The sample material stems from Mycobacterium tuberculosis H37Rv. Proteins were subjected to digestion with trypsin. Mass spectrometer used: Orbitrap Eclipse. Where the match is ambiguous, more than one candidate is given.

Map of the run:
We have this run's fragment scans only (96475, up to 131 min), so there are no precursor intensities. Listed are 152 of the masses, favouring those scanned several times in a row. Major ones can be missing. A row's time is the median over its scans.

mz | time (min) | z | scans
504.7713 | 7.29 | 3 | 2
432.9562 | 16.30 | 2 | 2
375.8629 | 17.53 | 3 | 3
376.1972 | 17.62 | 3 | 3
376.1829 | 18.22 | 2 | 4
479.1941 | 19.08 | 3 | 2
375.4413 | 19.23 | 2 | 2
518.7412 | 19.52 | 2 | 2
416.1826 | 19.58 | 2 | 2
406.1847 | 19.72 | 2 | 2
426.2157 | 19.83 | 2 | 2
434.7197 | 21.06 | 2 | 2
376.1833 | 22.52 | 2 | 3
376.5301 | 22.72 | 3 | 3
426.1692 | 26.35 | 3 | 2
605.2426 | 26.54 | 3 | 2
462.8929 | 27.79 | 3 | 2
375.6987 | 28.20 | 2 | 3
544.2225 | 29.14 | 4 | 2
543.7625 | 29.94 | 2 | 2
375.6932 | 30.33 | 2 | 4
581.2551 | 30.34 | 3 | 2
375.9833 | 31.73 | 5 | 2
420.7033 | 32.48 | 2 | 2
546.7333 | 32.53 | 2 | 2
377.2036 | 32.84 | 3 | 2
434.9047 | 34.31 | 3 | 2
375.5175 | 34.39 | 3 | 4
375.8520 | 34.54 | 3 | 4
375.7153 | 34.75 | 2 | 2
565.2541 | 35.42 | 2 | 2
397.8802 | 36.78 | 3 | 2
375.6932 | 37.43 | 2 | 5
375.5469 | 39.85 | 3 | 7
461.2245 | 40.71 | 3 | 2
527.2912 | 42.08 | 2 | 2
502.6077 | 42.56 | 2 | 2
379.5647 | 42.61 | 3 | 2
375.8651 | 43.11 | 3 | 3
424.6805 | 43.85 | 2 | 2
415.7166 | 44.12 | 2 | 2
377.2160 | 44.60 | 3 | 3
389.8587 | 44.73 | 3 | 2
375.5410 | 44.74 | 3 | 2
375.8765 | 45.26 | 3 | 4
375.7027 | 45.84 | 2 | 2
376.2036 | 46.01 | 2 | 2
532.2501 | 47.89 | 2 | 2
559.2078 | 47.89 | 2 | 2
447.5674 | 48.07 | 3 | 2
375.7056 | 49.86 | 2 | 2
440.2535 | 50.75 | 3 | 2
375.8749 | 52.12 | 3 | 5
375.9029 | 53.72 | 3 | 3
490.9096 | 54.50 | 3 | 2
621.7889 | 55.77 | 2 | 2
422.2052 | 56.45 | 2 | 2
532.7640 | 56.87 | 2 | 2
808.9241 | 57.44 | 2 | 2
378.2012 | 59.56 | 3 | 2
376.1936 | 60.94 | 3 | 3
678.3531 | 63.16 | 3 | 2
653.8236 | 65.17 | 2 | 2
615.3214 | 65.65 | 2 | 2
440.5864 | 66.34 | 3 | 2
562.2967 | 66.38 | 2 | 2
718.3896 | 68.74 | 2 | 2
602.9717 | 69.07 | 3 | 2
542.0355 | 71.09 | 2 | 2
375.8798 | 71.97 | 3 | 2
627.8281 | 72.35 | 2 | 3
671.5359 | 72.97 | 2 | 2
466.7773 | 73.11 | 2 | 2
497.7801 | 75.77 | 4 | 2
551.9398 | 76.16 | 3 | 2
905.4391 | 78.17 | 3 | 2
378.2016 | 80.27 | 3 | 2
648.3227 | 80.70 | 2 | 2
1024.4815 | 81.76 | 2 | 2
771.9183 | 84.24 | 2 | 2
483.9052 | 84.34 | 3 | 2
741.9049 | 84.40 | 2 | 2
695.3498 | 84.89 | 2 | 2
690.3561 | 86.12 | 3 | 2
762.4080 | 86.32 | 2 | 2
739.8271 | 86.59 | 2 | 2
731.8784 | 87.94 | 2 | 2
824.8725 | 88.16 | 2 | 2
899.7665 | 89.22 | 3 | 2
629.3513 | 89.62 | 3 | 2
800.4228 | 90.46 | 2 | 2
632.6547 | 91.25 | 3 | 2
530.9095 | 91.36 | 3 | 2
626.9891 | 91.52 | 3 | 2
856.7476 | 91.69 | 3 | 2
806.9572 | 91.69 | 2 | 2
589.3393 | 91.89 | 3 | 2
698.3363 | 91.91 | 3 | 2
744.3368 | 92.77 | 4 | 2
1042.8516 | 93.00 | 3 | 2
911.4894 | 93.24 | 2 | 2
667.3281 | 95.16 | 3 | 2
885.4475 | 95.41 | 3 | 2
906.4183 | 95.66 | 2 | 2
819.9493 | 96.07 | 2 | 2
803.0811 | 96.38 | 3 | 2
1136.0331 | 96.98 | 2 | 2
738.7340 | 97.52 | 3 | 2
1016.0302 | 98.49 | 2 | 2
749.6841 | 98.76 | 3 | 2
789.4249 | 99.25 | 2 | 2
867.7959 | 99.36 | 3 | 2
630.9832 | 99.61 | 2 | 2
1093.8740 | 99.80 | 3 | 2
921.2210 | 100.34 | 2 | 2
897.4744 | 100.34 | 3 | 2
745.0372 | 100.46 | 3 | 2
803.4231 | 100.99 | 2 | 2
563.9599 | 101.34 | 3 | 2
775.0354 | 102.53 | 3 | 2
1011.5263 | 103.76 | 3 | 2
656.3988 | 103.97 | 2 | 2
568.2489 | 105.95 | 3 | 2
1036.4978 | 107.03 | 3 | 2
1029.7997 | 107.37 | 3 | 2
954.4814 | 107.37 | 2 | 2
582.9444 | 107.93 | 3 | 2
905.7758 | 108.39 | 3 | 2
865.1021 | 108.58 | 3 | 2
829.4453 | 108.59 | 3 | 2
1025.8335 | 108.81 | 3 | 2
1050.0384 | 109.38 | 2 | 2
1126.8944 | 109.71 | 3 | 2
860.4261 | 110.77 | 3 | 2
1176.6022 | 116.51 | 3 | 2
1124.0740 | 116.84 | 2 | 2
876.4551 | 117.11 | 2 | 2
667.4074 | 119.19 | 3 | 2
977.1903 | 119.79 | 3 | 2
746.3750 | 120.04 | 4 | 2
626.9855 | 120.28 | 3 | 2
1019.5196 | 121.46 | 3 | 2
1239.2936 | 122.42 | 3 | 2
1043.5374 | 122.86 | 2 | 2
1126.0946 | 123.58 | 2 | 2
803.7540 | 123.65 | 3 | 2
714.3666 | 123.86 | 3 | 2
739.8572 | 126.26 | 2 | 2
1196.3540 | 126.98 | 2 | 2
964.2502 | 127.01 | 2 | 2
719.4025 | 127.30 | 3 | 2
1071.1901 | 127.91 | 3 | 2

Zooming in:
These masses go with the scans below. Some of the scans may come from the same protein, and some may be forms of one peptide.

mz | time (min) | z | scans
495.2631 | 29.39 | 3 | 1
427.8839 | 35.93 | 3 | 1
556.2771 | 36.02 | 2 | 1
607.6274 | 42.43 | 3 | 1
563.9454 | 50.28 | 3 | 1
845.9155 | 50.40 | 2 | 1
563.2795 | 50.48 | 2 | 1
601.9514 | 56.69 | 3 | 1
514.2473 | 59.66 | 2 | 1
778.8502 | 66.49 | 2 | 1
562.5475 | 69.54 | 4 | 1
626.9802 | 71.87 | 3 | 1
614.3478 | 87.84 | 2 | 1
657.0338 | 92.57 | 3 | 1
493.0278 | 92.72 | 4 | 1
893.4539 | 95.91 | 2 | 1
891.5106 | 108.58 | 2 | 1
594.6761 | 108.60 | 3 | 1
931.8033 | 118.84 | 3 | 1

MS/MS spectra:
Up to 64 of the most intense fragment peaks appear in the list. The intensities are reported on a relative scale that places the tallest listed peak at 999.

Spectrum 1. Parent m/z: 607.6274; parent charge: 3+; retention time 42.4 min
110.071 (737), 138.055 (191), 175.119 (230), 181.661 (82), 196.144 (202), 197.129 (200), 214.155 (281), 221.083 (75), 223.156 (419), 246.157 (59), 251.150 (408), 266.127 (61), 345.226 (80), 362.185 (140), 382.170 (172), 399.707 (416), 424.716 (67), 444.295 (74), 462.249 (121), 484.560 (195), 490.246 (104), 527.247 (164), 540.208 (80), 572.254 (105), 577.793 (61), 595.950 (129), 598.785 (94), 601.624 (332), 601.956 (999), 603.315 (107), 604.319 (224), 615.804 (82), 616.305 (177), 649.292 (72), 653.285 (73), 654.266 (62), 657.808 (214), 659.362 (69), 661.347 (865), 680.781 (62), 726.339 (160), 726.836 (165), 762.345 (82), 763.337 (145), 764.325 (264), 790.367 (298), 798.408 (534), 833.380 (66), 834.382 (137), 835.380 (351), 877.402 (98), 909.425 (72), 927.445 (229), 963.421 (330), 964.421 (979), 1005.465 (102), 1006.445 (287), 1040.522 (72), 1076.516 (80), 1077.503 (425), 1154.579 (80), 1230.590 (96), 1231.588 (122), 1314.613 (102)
Ion assignments: 175.119 is y1 +R | 246.157 is y2 +A | 345.226 is y3 +V | 444.295 is y4 +V | 661.347 is y6 +GC(cam) | 798.408 is y7 +H | 399.707 is y7++ | 927.445 is y8 +E | 1154.579 is y10 +NI | 577.793 is y10++ | 1314.613 is y11 +C(cam) | 657.808 is y11++ | 726.339 is y12++ +H | 790.367 is y14++ +GA | 527.247 is y14+++ | 490.246 is b5-NH3 | 649.292 is b6-H2O | 763.337 is b7-H2O | 382.170 is b7-H2O++ | 877.402 is b8-NH3 | 1005.465 is b9-H2O | 1006.445 is b9-NH3 | 572.254 is b10-NH3++ | 680.781 is b12-NH3++ | 214.155 is a2 | 601.624 is p-H2O+++ | 601.956 is p-NH3+++ | 266.127 is GAH internal | 110.071 is immonium H | 726.836 is y12++ isotope
Peptide: QLGAHC(cam)NIEHGC(cam)VVAR [99%]
Source protein: UDP-N-acetylglucosamine 1-carboxyvinyltransferase (murA, P9WJM1)

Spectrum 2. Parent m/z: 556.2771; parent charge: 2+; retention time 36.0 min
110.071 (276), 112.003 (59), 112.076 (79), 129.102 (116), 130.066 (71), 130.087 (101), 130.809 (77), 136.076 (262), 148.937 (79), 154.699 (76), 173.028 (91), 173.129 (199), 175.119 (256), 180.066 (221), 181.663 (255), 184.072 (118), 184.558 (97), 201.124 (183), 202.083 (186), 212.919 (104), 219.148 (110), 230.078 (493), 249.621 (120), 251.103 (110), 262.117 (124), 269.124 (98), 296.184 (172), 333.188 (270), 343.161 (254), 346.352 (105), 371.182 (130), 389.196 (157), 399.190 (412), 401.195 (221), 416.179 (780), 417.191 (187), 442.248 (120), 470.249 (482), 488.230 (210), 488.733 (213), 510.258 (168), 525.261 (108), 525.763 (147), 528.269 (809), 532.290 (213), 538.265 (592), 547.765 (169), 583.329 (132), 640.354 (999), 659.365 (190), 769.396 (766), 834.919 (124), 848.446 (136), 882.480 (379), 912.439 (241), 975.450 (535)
Ion assignments: 175.119 is y1 +R | 333.188 is y3 +SA | 470.249 is y4 +H | 583.329 is y5 +L | 640.354 is y6 +G | 769.396 is y7 +E | 882.480 is y8 +L | 230.078 is b2 +ND | 343.161 is b3 +L | 202.083 is a2 | 547.765 is p-NH3++ | 110.071 is immonium H
Peptide: NDLEGLHSAR [99%]
Source protein: Toxin RelE (relE, O50461)

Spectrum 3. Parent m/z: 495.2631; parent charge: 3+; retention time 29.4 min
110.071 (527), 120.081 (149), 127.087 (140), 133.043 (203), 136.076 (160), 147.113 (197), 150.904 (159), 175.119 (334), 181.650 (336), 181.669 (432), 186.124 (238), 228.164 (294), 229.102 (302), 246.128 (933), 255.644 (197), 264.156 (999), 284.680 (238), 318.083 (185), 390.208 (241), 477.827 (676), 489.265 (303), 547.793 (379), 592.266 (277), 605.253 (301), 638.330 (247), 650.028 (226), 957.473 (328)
Ion assignments: -
Peptide: unidentified

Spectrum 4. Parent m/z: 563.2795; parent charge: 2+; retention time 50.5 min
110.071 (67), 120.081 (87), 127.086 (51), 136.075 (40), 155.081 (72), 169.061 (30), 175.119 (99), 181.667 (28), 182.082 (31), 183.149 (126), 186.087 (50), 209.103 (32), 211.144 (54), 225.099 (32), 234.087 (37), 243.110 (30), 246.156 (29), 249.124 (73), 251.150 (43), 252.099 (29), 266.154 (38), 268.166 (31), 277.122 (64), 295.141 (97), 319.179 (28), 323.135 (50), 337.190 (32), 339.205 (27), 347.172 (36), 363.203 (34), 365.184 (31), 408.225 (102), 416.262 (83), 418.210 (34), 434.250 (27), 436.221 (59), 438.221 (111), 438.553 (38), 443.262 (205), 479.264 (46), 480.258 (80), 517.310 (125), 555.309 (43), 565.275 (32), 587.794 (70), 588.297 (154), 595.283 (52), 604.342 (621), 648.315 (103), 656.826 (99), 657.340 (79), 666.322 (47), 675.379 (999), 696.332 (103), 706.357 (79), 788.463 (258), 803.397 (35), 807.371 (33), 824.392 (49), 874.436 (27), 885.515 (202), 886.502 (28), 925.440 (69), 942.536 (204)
Ion assignments: 175.119 is y1 +R | 480.258 is y4 +ASF | 595.283 is y5 +D | 696.332 is y6 +T | 824.392 is y7 +Q | 925.440 is y8 +T | 807.371 is y7-NH3 | 120.081 is immonium F
Peptide: TVTQTDASFR [90%]
Source protein: UDP-N-acetylglucosamine 1-carboxyvinyltransferase (murA, P9WJM1)

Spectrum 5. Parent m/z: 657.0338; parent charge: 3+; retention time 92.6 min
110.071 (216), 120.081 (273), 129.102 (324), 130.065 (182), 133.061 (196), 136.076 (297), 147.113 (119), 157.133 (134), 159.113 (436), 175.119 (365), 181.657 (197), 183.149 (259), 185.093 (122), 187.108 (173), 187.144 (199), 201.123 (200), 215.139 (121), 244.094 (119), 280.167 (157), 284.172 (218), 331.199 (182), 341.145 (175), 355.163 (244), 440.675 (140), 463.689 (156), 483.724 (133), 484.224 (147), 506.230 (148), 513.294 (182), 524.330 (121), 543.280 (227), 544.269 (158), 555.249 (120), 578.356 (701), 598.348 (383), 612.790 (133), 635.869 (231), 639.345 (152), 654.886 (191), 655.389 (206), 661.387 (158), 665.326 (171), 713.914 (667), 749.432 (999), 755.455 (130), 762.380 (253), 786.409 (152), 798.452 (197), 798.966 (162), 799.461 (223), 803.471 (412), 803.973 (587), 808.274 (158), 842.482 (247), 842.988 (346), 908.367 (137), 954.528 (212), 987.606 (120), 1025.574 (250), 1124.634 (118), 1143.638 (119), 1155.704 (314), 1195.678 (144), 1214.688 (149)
Ion assignments: 147.113 is y1 +K | 284.172 is y2 +H | 987.606 is y8 | 1155.704 is y10 +PA | 578.356 is y10++ | 635.869 is y11++ +D | 713.914 is y13++ +GV | 749.432 is y14++ +A | 798.966 is y15++ +V | 842.482 is y16++ +S | 543.280 is b6 | 129.102 is y1-H2O | 355.163 is b4-H2O | 110.071 is immonium H | 799.461 is y15++ isotope | 842.988 is y16++ isotope
Peptide: GDISVAGVDPAHLQLVLHK [99%]
Source protein: UDP-N-acetylglucosamine 1-carboxyvinyltransferase (murA, P9WJM1)

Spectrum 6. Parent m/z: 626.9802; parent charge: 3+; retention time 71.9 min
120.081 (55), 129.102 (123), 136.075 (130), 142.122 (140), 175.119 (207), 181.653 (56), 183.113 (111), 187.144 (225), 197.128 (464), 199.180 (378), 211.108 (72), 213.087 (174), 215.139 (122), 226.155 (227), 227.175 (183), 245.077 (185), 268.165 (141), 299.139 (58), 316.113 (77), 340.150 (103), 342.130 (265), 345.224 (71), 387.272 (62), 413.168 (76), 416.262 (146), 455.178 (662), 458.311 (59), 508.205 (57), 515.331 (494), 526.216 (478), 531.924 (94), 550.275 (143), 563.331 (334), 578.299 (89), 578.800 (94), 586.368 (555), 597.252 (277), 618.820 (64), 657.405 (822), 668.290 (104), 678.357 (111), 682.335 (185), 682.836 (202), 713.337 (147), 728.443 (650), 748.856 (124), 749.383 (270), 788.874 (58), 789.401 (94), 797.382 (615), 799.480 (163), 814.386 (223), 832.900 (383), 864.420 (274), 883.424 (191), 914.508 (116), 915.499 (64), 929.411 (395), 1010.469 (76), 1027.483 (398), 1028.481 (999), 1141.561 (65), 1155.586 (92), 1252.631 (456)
Ion assignments: 175.119 is y1 +R | 345.224 is y3 +AV | 416.262 is y4 +A | 563.331 is y5 +F | 678.357 is y6 +D | 864.420 is y8 +DA | 1027.483 is y9 +Y | 1155.586 is y10 +K | 578.299 is y10++ | 1252.631 is y11 +P | 748.856 is y13++ +DE | 797.382 is y14++ +P | 531.924 is y14+++ | 832.900 is y15++ +A | 883.424 is y16++ +T | 215.139 is b2 +IT | 682.335 is y12-H2O++ | 788.874 is y14-NH3++ | 197.128 is b2-H2O | 268.165 is b3-H2O | 187.144 is a2 | 342.130 is PDE internal | 413.168 is APDE internal | 120.081 is immonium F | 136.075 is immonium Y | 578.800 is y10++ isotope | 682.836 is y12-H2O++ isotope
Peptide: ITAPDEPKYDADFAAVR [99%]
Source protein: UDP-N-acetylglucosamine 1-carboxyvinyltransferase (murA, P9WJM1)

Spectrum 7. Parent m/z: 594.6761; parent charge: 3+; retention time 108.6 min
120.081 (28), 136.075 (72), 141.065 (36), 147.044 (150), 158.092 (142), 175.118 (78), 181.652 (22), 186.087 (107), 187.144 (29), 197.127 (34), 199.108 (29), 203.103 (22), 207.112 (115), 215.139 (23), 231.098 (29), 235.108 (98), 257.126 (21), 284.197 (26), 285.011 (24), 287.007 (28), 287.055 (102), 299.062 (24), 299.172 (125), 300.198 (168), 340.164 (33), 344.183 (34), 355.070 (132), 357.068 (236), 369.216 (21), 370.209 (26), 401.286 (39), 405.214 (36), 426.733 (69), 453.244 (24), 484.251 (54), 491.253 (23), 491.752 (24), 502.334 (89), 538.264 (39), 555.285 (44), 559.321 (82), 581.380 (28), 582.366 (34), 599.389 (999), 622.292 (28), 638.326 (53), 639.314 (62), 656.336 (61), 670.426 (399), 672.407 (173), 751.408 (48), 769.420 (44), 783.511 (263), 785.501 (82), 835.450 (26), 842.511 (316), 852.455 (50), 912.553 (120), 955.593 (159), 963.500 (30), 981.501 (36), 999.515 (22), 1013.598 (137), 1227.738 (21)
Ion assignments: 175.118 is y1 +R | 401.286 is y3 +LL | 502.334 is y4 +T | 599.389 is y5 +P | 300.198 is y5++ | 670.426 is y6 +A | 783.511 is y7 +L | 912.553 is y8 +E | 1013.598 is y9 +T | 1227.738 is y11 +TL | 186.087 is b2 +NA | 299.172 is b3 +I | 484.251 is b5 +NA | 555.285 is b6 +A | 656.336 is b7 +T | 769.420 is b8 +L | 999.515 is b10 +TE | 581.380 is y5-H2O | 582.366 is y5-NH3 | 538.264 is b6-NH3 | 638.326 is b7-H2O | 639.314 is b7-NH3 | 751.408 is b8-H2O | 852.455 is b9-H2O | 981.501 is b10-H2O | 158.092 is a2 | 187.144 is TL-CO internal | 197.127 is TL-H2O internal | 199.108 is PT internal | 203.103 is TE-CO internal | 215.139 is TL internal | 231.098 is TE internal | 257.126 is NAA internal | 344.183 is LTE internal | 370.209 is AINA internal
Peptide: NAINAATLTELAPTLLR [99%]
Source protein: Probable enoyl-CoA hydratase EchA10 (Enoyl hydrase) (Unsaturated acyl-CoA hydratase) (Crotonase) (echA10, O06542)
Probable co-eluting peptide: AYLGLLDVLGR (2+), giving 235.108 is b2 | 405.214 is b4 | 559.321 is y5 | 672.407 is y6 | 842.511 is y8 | 955.593 is y9

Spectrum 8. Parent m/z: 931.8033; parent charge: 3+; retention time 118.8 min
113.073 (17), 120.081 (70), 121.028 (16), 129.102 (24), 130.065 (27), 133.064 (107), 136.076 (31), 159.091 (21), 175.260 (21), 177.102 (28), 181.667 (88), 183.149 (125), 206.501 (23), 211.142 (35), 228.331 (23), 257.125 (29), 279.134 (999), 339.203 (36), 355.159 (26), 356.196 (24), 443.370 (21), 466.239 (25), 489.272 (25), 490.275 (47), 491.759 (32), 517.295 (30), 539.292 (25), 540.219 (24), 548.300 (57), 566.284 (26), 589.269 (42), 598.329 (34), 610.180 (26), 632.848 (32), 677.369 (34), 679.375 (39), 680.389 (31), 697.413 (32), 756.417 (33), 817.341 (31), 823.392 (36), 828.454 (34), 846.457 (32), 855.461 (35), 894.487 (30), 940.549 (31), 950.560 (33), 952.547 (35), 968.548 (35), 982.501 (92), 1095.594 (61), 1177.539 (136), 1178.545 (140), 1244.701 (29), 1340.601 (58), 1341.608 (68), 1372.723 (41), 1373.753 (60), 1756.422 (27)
Ion assignments: 823.392 is y7 | 1177.539 is y11 | 589.269 is y11++ | 1340.601 is y12 +Y | 339.203 is b4 | 539.292 is b6 +EA | 982.501 is b10 | 1095.594 is b11 +L | 129.102 is y1-H2O | 120.081 is immonium F | 136.076 is immonium Y | 159.091 is immonium W | 1178.545 is y11 isotope | 1341.608 is y12 isotope
Peptide: VPAAEALSWGLVSAVYPAADFDAEVDK isolated at M+2 [90%]
Source protein: Probable enoyl-CoA hydratase EchA10 (Enoyl hydrase) (Unsaturated acyl-CoA hydratase) (Crotonase) (echA10, O06542)

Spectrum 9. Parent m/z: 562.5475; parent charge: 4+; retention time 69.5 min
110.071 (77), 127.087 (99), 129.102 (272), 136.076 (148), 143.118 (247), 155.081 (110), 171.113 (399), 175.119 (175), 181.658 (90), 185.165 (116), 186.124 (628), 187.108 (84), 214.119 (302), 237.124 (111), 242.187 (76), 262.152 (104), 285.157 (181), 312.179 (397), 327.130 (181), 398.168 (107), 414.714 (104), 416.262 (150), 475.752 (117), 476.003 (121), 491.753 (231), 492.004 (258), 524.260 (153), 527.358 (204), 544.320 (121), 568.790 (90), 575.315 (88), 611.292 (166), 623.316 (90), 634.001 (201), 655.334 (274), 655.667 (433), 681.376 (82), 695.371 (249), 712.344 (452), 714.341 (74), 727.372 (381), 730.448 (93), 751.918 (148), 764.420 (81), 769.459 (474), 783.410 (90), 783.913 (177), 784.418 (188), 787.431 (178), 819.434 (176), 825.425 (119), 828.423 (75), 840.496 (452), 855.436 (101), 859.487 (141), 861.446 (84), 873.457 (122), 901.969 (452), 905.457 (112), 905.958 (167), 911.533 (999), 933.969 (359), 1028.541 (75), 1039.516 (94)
Ion assignments: 175.119 is y1 +R | 416.262 is y4 +AGL | 544.320 is y5 +Q | 681.376 is y6 +H | 828.423 is y7 +M(ox) | 414.714 is y7++ | 727.372 is y13++ | 819.434 is y15++ +AI | 905.457 is y17++ +GD | 933.969 is y18++ +G | 491.753 is y19++++ +P | 171.113 is b2 +VA | 764.420 is y7-CH4SO | 695.371 is y13-CH4SO++ | 787.431 is y15-CH4SO++ | 873.457 is y17-CH4SO++ | 901.969 is y18-CH4SO++ | 143.118 is a2 | 327.130 is PGGD internal | 398.168 is PGGDA internal | 110.071 is immonium H | 492.004 is y19++++ isotope | 905.958 is y17++ isotope
Peptide: VALPGGDAIGSRPLDM(ox)HQAGLR [99%]
Source protein: UDP-N-acetylglucosamine 1-carboxyvinyltransferase (murA, P9WJM1)
Probable co-eluting peptide: LKNPMNYLTSPDHR (3+), giving 242.187 is b2 | 312.179 is y2 | 524.260 is y4 | 611.292 is y5 | 712.344 is y6 | 825.425 is y7

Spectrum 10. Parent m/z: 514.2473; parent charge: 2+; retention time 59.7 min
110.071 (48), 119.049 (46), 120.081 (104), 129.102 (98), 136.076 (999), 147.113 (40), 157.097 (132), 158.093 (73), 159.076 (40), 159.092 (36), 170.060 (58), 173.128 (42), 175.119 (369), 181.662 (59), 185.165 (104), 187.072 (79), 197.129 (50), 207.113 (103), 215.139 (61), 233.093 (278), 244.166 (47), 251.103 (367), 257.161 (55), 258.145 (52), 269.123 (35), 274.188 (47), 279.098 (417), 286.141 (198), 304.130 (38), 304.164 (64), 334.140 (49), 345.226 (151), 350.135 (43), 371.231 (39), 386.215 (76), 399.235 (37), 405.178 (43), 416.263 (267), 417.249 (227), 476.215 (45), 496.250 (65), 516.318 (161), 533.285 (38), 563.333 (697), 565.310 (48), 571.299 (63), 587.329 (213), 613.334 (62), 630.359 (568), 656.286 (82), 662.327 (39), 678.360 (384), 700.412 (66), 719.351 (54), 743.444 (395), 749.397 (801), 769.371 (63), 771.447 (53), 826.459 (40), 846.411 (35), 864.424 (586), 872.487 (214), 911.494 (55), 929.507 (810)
Relative to scan 6, the neutral mass is about 851.44 Da lighter. Shared peaks include that scan's y1, y3, y4, y5, y6 and y8.
Ion assignments: 175.119 is y1 +R | 274.188 is y2 +V | 345.226 is y3 +A | 416.263 is y4 +A | 563.333 is y5 +F | 678.360 is y6 +D | 749.397 is y7 +A | 864.424 is y8 +D | 279.098 is b2 +YD | 350.135 is b3 +A | 158.093 is y1-NH3 | 257.161 is y2-NH3 | 399.235 is y4-NH3 | 846.411 is y8-H2O | 251.103 is a2 | 159.076 is DA-CO internal | 187.072 is DA internal | 334.140 is ADF internal | 405.178 is ADFA internal | 120.081 is immonium F | 136.076 is immonium Y
Peptide: YDADFAAVR [99%]
Source protein: UDP-N-acetylglucosamine 1-carboxyvinyltransferase (murA, P9WJM1)
Probable co-eluting peptide: VGEINVIER (2+), giving 157.097 is b2 | 286.141 is b3 | 304.164 is y2 | 417.249 is y3 | 516.318 is y4 | 630.359 is y5 | 743.444 is y6 | 872.487 is y7 | 929.507 is y8

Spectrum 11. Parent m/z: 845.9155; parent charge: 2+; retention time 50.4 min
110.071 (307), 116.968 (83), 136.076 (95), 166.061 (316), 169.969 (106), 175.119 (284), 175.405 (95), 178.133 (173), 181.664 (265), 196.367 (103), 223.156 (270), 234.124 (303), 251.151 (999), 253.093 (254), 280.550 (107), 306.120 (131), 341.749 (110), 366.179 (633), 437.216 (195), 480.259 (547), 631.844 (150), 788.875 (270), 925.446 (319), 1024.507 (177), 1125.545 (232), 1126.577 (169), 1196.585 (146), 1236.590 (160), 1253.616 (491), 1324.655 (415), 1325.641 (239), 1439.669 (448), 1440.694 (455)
Ion assignments: 175.119 is y1 +R | 480.259 is y4 +ASF | 925.446 is y8 | 1024.507 is y9 +V | 1125.545 is y10 +T | 1196.585 is y11 +A | 1253.616 is y12 +G | 1324.655 is y13 +A | 1439.669 is y14 +D | 788.875 is y15++ +H | 251.151 is b2 +LH | 366.179 is b3 +D | 437.216 is b4 +A | 1236.590 is y12-NH3 | 223.156 is a2 | 253.093 is HD internal | 110.071 is immonium H
Peptide: LHDAGATVTQTDASFR isolated at M+1 [99%]
Source protein: UDP-N-acetylglucosamine 1-carboxyvinyltransferase (murA, P9WJM1)

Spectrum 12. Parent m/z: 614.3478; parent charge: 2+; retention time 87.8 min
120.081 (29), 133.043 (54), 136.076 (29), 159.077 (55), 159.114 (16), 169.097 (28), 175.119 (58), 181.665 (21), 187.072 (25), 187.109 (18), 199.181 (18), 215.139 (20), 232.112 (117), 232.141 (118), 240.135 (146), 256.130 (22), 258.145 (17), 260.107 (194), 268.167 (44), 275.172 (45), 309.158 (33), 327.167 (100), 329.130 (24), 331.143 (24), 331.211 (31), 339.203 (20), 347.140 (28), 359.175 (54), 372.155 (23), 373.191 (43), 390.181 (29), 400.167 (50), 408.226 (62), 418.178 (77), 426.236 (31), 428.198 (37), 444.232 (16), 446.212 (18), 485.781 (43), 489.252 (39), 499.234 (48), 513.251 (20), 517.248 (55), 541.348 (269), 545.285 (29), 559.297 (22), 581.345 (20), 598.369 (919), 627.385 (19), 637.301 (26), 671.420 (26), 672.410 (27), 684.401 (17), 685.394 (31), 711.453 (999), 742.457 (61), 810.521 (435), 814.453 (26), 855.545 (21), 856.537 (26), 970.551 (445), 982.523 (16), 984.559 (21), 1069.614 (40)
Ion assignments: 175.119 is y1 +R | 232.141 is y2 +G | 331.211 is y3 +V | 541.348 is y5 +PL | 598.369 is y6 +G | 711.453 is y7 +L | 810.521 is y8 +V | 970.551 is y9 +C(cam) | 485.781 is y9++ | 1069.614 is y10 +V | 159.077 is b2 +AS | 258.145 is b3 +V | 418.178 is b4 +C(cam) | 517.248 is b5 +V | 581.345 is y6-NH3 | 240.135 is b3-H2O | 400.167 is b4-H2O | 499.234 is b5-H2O | 390.181 is a4 | 489.252 is a5 | 159.114 is SV-CO internal | 169.097 is SV-H2O internal | 187.109 is SV internal | 232.112 is VC(cam)-CO internal | 260.107 is VC(cam) internal | 268.167 is LGP internal | 329.130 is SVC(cam)-H2O internal | 347.140 is SVC(cam) internal | 359.175 is VC(cam)V internal | 373.191 is C(cam)VL internal | 446.212 is SVC(cam)V internal | 133.043 is immonium C(cam)
Peptide: ASVC(cam)VLGPLVGR [99%]
Source protein: UDP-N-acetylglucosamine 1-carboxyvinyltransferase (murA, P9WJM1)

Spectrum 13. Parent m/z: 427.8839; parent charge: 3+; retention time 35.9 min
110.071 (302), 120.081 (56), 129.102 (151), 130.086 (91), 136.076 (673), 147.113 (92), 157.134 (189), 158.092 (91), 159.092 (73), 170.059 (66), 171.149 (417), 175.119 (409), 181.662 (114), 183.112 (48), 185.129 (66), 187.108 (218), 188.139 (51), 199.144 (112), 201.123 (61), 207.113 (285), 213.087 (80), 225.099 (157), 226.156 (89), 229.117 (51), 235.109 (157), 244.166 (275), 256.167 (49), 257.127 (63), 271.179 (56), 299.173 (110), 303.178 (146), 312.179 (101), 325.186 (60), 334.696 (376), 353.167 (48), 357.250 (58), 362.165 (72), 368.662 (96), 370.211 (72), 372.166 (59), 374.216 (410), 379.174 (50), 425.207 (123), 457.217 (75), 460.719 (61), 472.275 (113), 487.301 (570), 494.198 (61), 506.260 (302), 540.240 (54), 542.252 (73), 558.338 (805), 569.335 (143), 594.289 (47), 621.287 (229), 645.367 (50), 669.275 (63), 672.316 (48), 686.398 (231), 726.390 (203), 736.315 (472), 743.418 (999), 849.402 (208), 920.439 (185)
Ion assignments: 175.119 is y1 +R | 312.179 is y2 +H | 506.260 is y4 +GH | 621.287 is y5 +D | 736.315 is y6 +D | 368.662 is y6++ | 849.402 is y7 +I | 425.207 is y7++ | 920.439 is y8 +A | 460.719 is y8++ | 542.252 is y9++ +Y | 199.144 is b2 +VV | 158.092 is y1-NH3 | 171.149 is a2 | 110.071 is immonium H | 136.076 is immonium Y
Peptide: VVYAIDDGHHR [99%]
Source protein: Toxin RelE (relE, O50461)

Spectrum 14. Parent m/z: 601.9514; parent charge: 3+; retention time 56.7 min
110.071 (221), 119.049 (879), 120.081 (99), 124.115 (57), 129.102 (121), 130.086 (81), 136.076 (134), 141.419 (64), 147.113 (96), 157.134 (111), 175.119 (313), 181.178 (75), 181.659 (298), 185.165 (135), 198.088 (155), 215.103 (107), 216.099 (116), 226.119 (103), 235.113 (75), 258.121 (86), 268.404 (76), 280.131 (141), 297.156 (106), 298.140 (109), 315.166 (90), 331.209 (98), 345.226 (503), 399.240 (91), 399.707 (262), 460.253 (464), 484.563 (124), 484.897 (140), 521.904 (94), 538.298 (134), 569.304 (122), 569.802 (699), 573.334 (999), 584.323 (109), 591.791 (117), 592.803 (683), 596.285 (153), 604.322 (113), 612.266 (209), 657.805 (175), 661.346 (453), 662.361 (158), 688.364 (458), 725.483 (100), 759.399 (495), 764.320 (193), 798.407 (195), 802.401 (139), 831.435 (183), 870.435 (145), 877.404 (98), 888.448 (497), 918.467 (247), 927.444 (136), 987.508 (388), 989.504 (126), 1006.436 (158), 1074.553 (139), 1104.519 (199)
Compared with scan 1, this peptide measures about 17.03 Da lighter. Shared peaks include scan 1's y1, y3, y6, y7, y7++, y8 and y11++.
Ion assignments: 175.119 is y1 +R | 345.226 is y3 +VA | 604.322 is y5 +C(cam)V | 661.346 is y6 +G | 798.407 is y7 +H | 399.707 is y7++ | 927.444 is y8 +E | 657.805 is y11++ +C(cam)NI | 764.320 is b7 | 877.404 is b8 +I | 1006.436 is b9 +E | 596.285 is p-NH3+++ | 110.071 is immonium H
Peptide: (pyro)-QLGAHC(cam)NIEHGC(cam)VVAR [99%]
Source protein: UDP-N-acetylglucosamine 1-carboxyvinyltransferase (murA, P9WJM1)

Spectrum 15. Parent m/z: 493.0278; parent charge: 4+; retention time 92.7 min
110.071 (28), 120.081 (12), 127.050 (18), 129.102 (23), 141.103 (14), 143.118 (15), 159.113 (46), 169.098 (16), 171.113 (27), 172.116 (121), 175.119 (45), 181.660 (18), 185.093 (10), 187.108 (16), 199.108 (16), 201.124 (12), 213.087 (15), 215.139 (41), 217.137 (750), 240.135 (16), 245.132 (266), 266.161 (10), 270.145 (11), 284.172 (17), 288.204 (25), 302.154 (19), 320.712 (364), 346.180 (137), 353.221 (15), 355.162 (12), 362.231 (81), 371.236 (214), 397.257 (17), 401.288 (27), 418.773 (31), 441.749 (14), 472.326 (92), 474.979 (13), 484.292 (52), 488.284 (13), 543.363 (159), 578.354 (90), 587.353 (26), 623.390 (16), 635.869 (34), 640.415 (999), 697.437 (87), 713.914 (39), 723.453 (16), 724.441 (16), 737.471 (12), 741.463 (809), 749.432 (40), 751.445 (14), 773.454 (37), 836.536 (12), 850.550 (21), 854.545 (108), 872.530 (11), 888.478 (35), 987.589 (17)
Same neutral mass as scan 5, at another charge and at about the same time. Shared peaks include scan 5's y2, y10++, y11++, y13++ and y14++.
Ion assignments: 284.172 is y2 +HK | 397.257 is y3 +L | 737.471 is y6 +QLV | 850.550 is y7 +L | 578.354 is y10++ +PAH | 635.869 is y11++ +D | 713.914 is y13++ +GV | 749.432 is y14++ +A | 129.102 is y1-H2O | 266.161 is y2-H2O | 355.162 is b4-H2O | 110.071 is immonium H
Peptide: GDISVAGVDPAHLQLVLHK [90%]
Source protein: UDP-N-acetylglucosamine 1-carboxyvinyltransferase (murA, P9WJM1)
Probable co-eluting peptide: MITPAALLR (2+), giving 175.119 is y1 | 245.132 is b2 | 288.204 is y2 | 346.180 is b3 | 401.288 is y3 | 472.326 is y4 | 543.363 is y5 | 640.415 is y6 | 741.463 is y7 | 854.545 is y8

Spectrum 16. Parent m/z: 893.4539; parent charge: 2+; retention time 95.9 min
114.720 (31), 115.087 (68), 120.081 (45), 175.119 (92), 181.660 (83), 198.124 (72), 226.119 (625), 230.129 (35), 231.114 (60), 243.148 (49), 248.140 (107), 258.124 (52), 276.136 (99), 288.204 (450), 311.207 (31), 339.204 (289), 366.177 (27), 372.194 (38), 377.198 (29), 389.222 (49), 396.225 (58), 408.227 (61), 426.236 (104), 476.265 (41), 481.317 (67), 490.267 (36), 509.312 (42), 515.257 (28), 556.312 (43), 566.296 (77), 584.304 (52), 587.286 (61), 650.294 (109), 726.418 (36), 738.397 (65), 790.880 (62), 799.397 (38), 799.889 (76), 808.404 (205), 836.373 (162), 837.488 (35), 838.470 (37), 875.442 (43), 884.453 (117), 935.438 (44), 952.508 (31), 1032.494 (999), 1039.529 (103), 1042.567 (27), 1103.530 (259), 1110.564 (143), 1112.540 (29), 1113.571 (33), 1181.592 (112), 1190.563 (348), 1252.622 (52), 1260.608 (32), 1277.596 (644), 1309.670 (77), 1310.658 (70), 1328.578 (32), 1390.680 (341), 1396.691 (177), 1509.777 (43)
Ion assignments: 175.119 is y1 +R | 288.204 is y2 +I | 490.267 is y4 +SD | 650.294 is y5 +C(cam) | 836.373 is y6 +W | 935.438 is y7 +V | 1032.494 is y8 +P | 1103.530 is y9 +A | 1190.563 is y10 +S | 1277.596 is y11 +S | 1390.680 is y12 +L | 808.404 is y14++ +PQ | 396.225 is b4 | 509.312 is b5 +L | 799.397 is y14-H2O++ | 799.889 is y14-NH3++ | 481.317 is a5 | 884.453 is p-H2O++ | 198.124 is PQ-CO internal | 226.119 is PQ internal | 339.204 is LPQ internal | 426.236 is PQLS internal | 584.304 is PQLSSA internal
Peptide: GLPQLSSAPVWC(cam)SDIR [99%]
Source protein: UDP-N-acetylglucosamine 1-carboxyvinyltransferase (murA, P9WJM1)

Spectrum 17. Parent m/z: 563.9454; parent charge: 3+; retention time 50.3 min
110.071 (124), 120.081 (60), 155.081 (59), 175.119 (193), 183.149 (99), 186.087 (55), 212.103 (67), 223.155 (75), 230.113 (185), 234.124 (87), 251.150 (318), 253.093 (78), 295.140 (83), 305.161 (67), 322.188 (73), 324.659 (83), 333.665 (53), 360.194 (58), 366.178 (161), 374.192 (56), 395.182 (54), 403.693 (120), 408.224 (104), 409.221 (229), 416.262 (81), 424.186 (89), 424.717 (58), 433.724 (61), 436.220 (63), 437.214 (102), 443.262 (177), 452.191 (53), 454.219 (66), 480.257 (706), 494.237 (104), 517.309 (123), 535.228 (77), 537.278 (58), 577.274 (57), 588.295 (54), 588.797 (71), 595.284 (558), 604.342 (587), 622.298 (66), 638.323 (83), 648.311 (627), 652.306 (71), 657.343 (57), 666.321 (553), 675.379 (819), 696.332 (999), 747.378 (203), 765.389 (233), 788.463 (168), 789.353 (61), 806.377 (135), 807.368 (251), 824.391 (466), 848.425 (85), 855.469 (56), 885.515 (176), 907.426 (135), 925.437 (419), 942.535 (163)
Relative to scan 4, the neutral mass is about 564.27 Da heavier. The peaks in common include that scan's y1, y4, y5, y6, y7 and y8.
Ion assignments: 175.119 is y1 +R | 322.188 is y2 +F | 409.221 is y3 +S | 480.257 is y4 +A | 595.284 is y5 +D | 696.332 is y6 +T | 824.391 is y7 +Q | 925.437 is y8 +T | 251.150 is b2 +LH | 366.178 is b3 +D | 437.214 is b4 +A | 494.237 is b5 +G | 666.321 is b7 +AT | 333.665 is b7++ | 765.389 is b8 +V | 433.724 is b9++ +T | 305.161 is y2-NH3 | 577.274 is y5-H2O | 806.377 is y7-H2O | 807.368 is y7-NH3 | 403.693 is y7-H2O++ | 907.426 is y8-H2O | 454.219 is y8-H2O++ | 648.311 is b7-H2O | 324.659 is b7-H2O++ | 747.378 is b8-H2O | 374.192 is b8-H2O++ | 848.425 is b9-H2O | 424.717 is b9-H2O++ | 223.155 is a2 | 638.323 is a7 | 212.103 is TQ-H2O internal | 230.113 is TQ internal | 253.093 is HD internal | 110.071 is immonium H | 120.081 is immonium F
Peptide: LHDAGATVTQTDASFR [99%]
Source protein: UDP-N-acetylglucosamine 1-carboxyvinyltransferase (murA, P9WJM1)
Probable co-eluting peptide: ANGPIASTGLAR (2+), giving 186.087 is b2 | 416.262 is y4 | 517.309 is y5 | 604.342 is y6 | 675.379 is y7 | 788.463 is y8 | 885.515 is y9 | 942.535 is y10

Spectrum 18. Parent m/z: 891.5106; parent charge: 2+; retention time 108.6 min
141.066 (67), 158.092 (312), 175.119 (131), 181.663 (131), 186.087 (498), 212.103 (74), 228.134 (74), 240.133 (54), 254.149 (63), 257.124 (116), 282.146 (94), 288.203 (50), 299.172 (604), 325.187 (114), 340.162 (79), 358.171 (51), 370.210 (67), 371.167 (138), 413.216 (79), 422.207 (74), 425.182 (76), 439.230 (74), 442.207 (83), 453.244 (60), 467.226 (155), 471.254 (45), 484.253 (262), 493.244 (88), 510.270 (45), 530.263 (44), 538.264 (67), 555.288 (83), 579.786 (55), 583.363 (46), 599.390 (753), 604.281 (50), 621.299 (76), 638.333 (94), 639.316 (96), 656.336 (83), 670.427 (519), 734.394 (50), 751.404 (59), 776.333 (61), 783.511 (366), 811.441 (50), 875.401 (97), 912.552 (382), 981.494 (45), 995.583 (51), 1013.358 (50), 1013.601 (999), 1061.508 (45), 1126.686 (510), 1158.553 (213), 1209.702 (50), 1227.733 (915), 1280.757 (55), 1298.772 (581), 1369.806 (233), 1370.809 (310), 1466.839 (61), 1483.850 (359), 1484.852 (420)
The same neutral mass as scan 7, at another charge and at about the same time. Recurring here: scan 7's b7, y1, y5, y6, y7, y8, y9 and y11.
Ion assignments: 175.119 is y1 +R | 288.203 is y2 +L | 599.390 is y5 +PTL | 670.427 is y6 +A | 783.511 is y7 +L | 912.552 is y8 +E | 1013.601 is y9 +T | 1126.686 is y10 +L | 1227.733 is y11 +T | 1298.772 is y12 +A | 1369.806 is y13 +A | 1483.850 is y14 +N | 186.087 is b2 +NA | 299.172 is b3 +I | 413.216 is b4 +N | 484.253 is b5 +A | 555.288 is b6 +A | 656.336 is b7 +T | 995.583 is y9-H2O | 1280.757 is y12-H2O | 282.146 is b3-NH3 | 467.226 is b5-NH3 | 538.264 is b6-NH3 | 638.333 is b7-H2O | 639.316 is b7-NH3 | 751.404 is b8-H2O | 981.494 is b10-H2O | 158.092 is a2 | 228.134 is IN internal | 257.124 is NAA internal | 358.171 is NAAT internal | 370.210 is AINA internal | 1370.809 is y13 isotope | 1484.852 is y14 isotope
Peptide: NAINAATLTELAPTLLR [99%]
Source protein: Probable enoyl-CoA hydratase EchA10 (Enoyl hydrase) (Unsaturated acyl-CoA hydratase) (Crotonase) (echA10, O06542)

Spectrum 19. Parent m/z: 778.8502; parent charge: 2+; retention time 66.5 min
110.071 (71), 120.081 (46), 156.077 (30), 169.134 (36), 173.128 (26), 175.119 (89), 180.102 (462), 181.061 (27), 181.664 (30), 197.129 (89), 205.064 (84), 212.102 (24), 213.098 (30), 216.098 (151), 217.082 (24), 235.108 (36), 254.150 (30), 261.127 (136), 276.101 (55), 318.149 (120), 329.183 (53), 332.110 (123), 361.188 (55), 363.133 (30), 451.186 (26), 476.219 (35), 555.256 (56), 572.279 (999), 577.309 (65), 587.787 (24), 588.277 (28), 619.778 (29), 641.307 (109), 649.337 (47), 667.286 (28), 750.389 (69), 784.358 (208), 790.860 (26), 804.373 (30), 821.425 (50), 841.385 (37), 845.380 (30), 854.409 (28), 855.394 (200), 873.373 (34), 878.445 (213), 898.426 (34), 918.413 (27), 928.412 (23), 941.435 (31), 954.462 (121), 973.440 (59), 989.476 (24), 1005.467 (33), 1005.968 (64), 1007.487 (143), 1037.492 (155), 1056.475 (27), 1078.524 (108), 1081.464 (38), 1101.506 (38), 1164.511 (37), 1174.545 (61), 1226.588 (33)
Ion assignments: 175.119 is y1 +R | 649.337 is y5 | 750.389 is y6 +T | 821.425 is y7 +A | 878.445 is y8 +G | 1007.487 is y9 +E | 1078.524 is y10 +A | 217.082 is b2 +TD | 332.110 is b3 +D | 989.476 is y9-H2O | 120.081 is immonium F
Peptide: TDDFAEGATAFQQR [99%]
Source protein: Probable enoyl-CoA hydratase EchA10 (Enoyl hydrase) (Unsaturated acyl-CoA hydratase) (Crotonase) (echA10, O06542)
Probable co-eluting peptide: IM(ox)GASITSDGFHM(ox)VAPDPNGER (3+), giving 261.127 is b2 | 318.149 is b3 | 476.219 is b5 | 572.279 is y5 | 784.358 is y7 | 855.394 is y8 | 954.462 is y9

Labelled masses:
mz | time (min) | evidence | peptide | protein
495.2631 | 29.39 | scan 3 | unassigned | -
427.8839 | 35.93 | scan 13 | VVYAIDDGHHR | relE
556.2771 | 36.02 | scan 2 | NDLEGLHSAR | relE
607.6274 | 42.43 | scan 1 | QLGAHC(cam)NIEHGC(cam)VVAR | murA
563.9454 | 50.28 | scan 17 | LHDAGATVTQTDASFR | murA
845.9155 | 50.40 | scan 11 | LHDAGATVTQTDASFR isolated at M+1 | murA
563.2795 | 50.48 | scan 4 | TVTQTDASFR | murA
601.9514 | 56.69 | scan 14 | (pyro)-QLGAHC(cam)NIEHGC(cam)VVAR | murA
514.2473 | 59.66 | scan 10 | YDADFAAVR | murA
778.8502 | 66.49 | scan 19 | TDDFAEGATAFQQR | echA10
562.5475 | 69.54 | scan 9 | VALPGGDAIGSRPLDM(ox)HQAGLR | murA
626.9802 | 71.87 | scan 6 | ITAPDEPKYDADFAAVR | murA
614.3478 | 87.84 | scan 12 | ASVC(cam)VLGPLVGR | murA
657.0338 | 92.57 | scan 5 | GDISVAGVDPAHLQLVLHK | murA
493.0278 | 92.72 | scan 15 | GDISVAGVDPAHLQLVLHK | murA
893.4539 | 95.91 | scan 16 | GLPQLSSAPVWC(cam)SDIR | murA
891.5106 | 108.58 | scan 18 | NAINAATLTELAPTLLR | echA10
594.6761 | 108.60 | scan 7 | NAINAATLTELAPTLLR | echA10
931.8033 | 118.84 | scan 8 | VPAAEALSWGLVSAVYPAADFDAEVDK isolated at M+2 | echA10

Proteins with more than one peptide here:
- Scans 1, 4, 5, 6, 9, 10, 11, 12, 14, 15, 16 and 17: 9 peptides of UDP-N-acetylglucosamine 1-carboxyvinyltransferase (murA, P9WJM1). These scans cover residues 74-90, 94-105, 111-148, 248-282 and 356-371 of its 418 residues.
- Scans 2 and 13: 2 peptides of Toxin RelE (relE, O50461). These scans cover residues 51-60 and 66-76 of its 97 residues.
- Scans 7, 8, 18 and 19: 3 peptides of Probable enoyl-CoA hydratase EchA10 (Enoyl hydrase) (Unsaturated acyl-CoA hydratase) (Crotonase) (echA10, O06542). These scans cover residues 176-202, 220-236 and 247-260 of its 268 residues.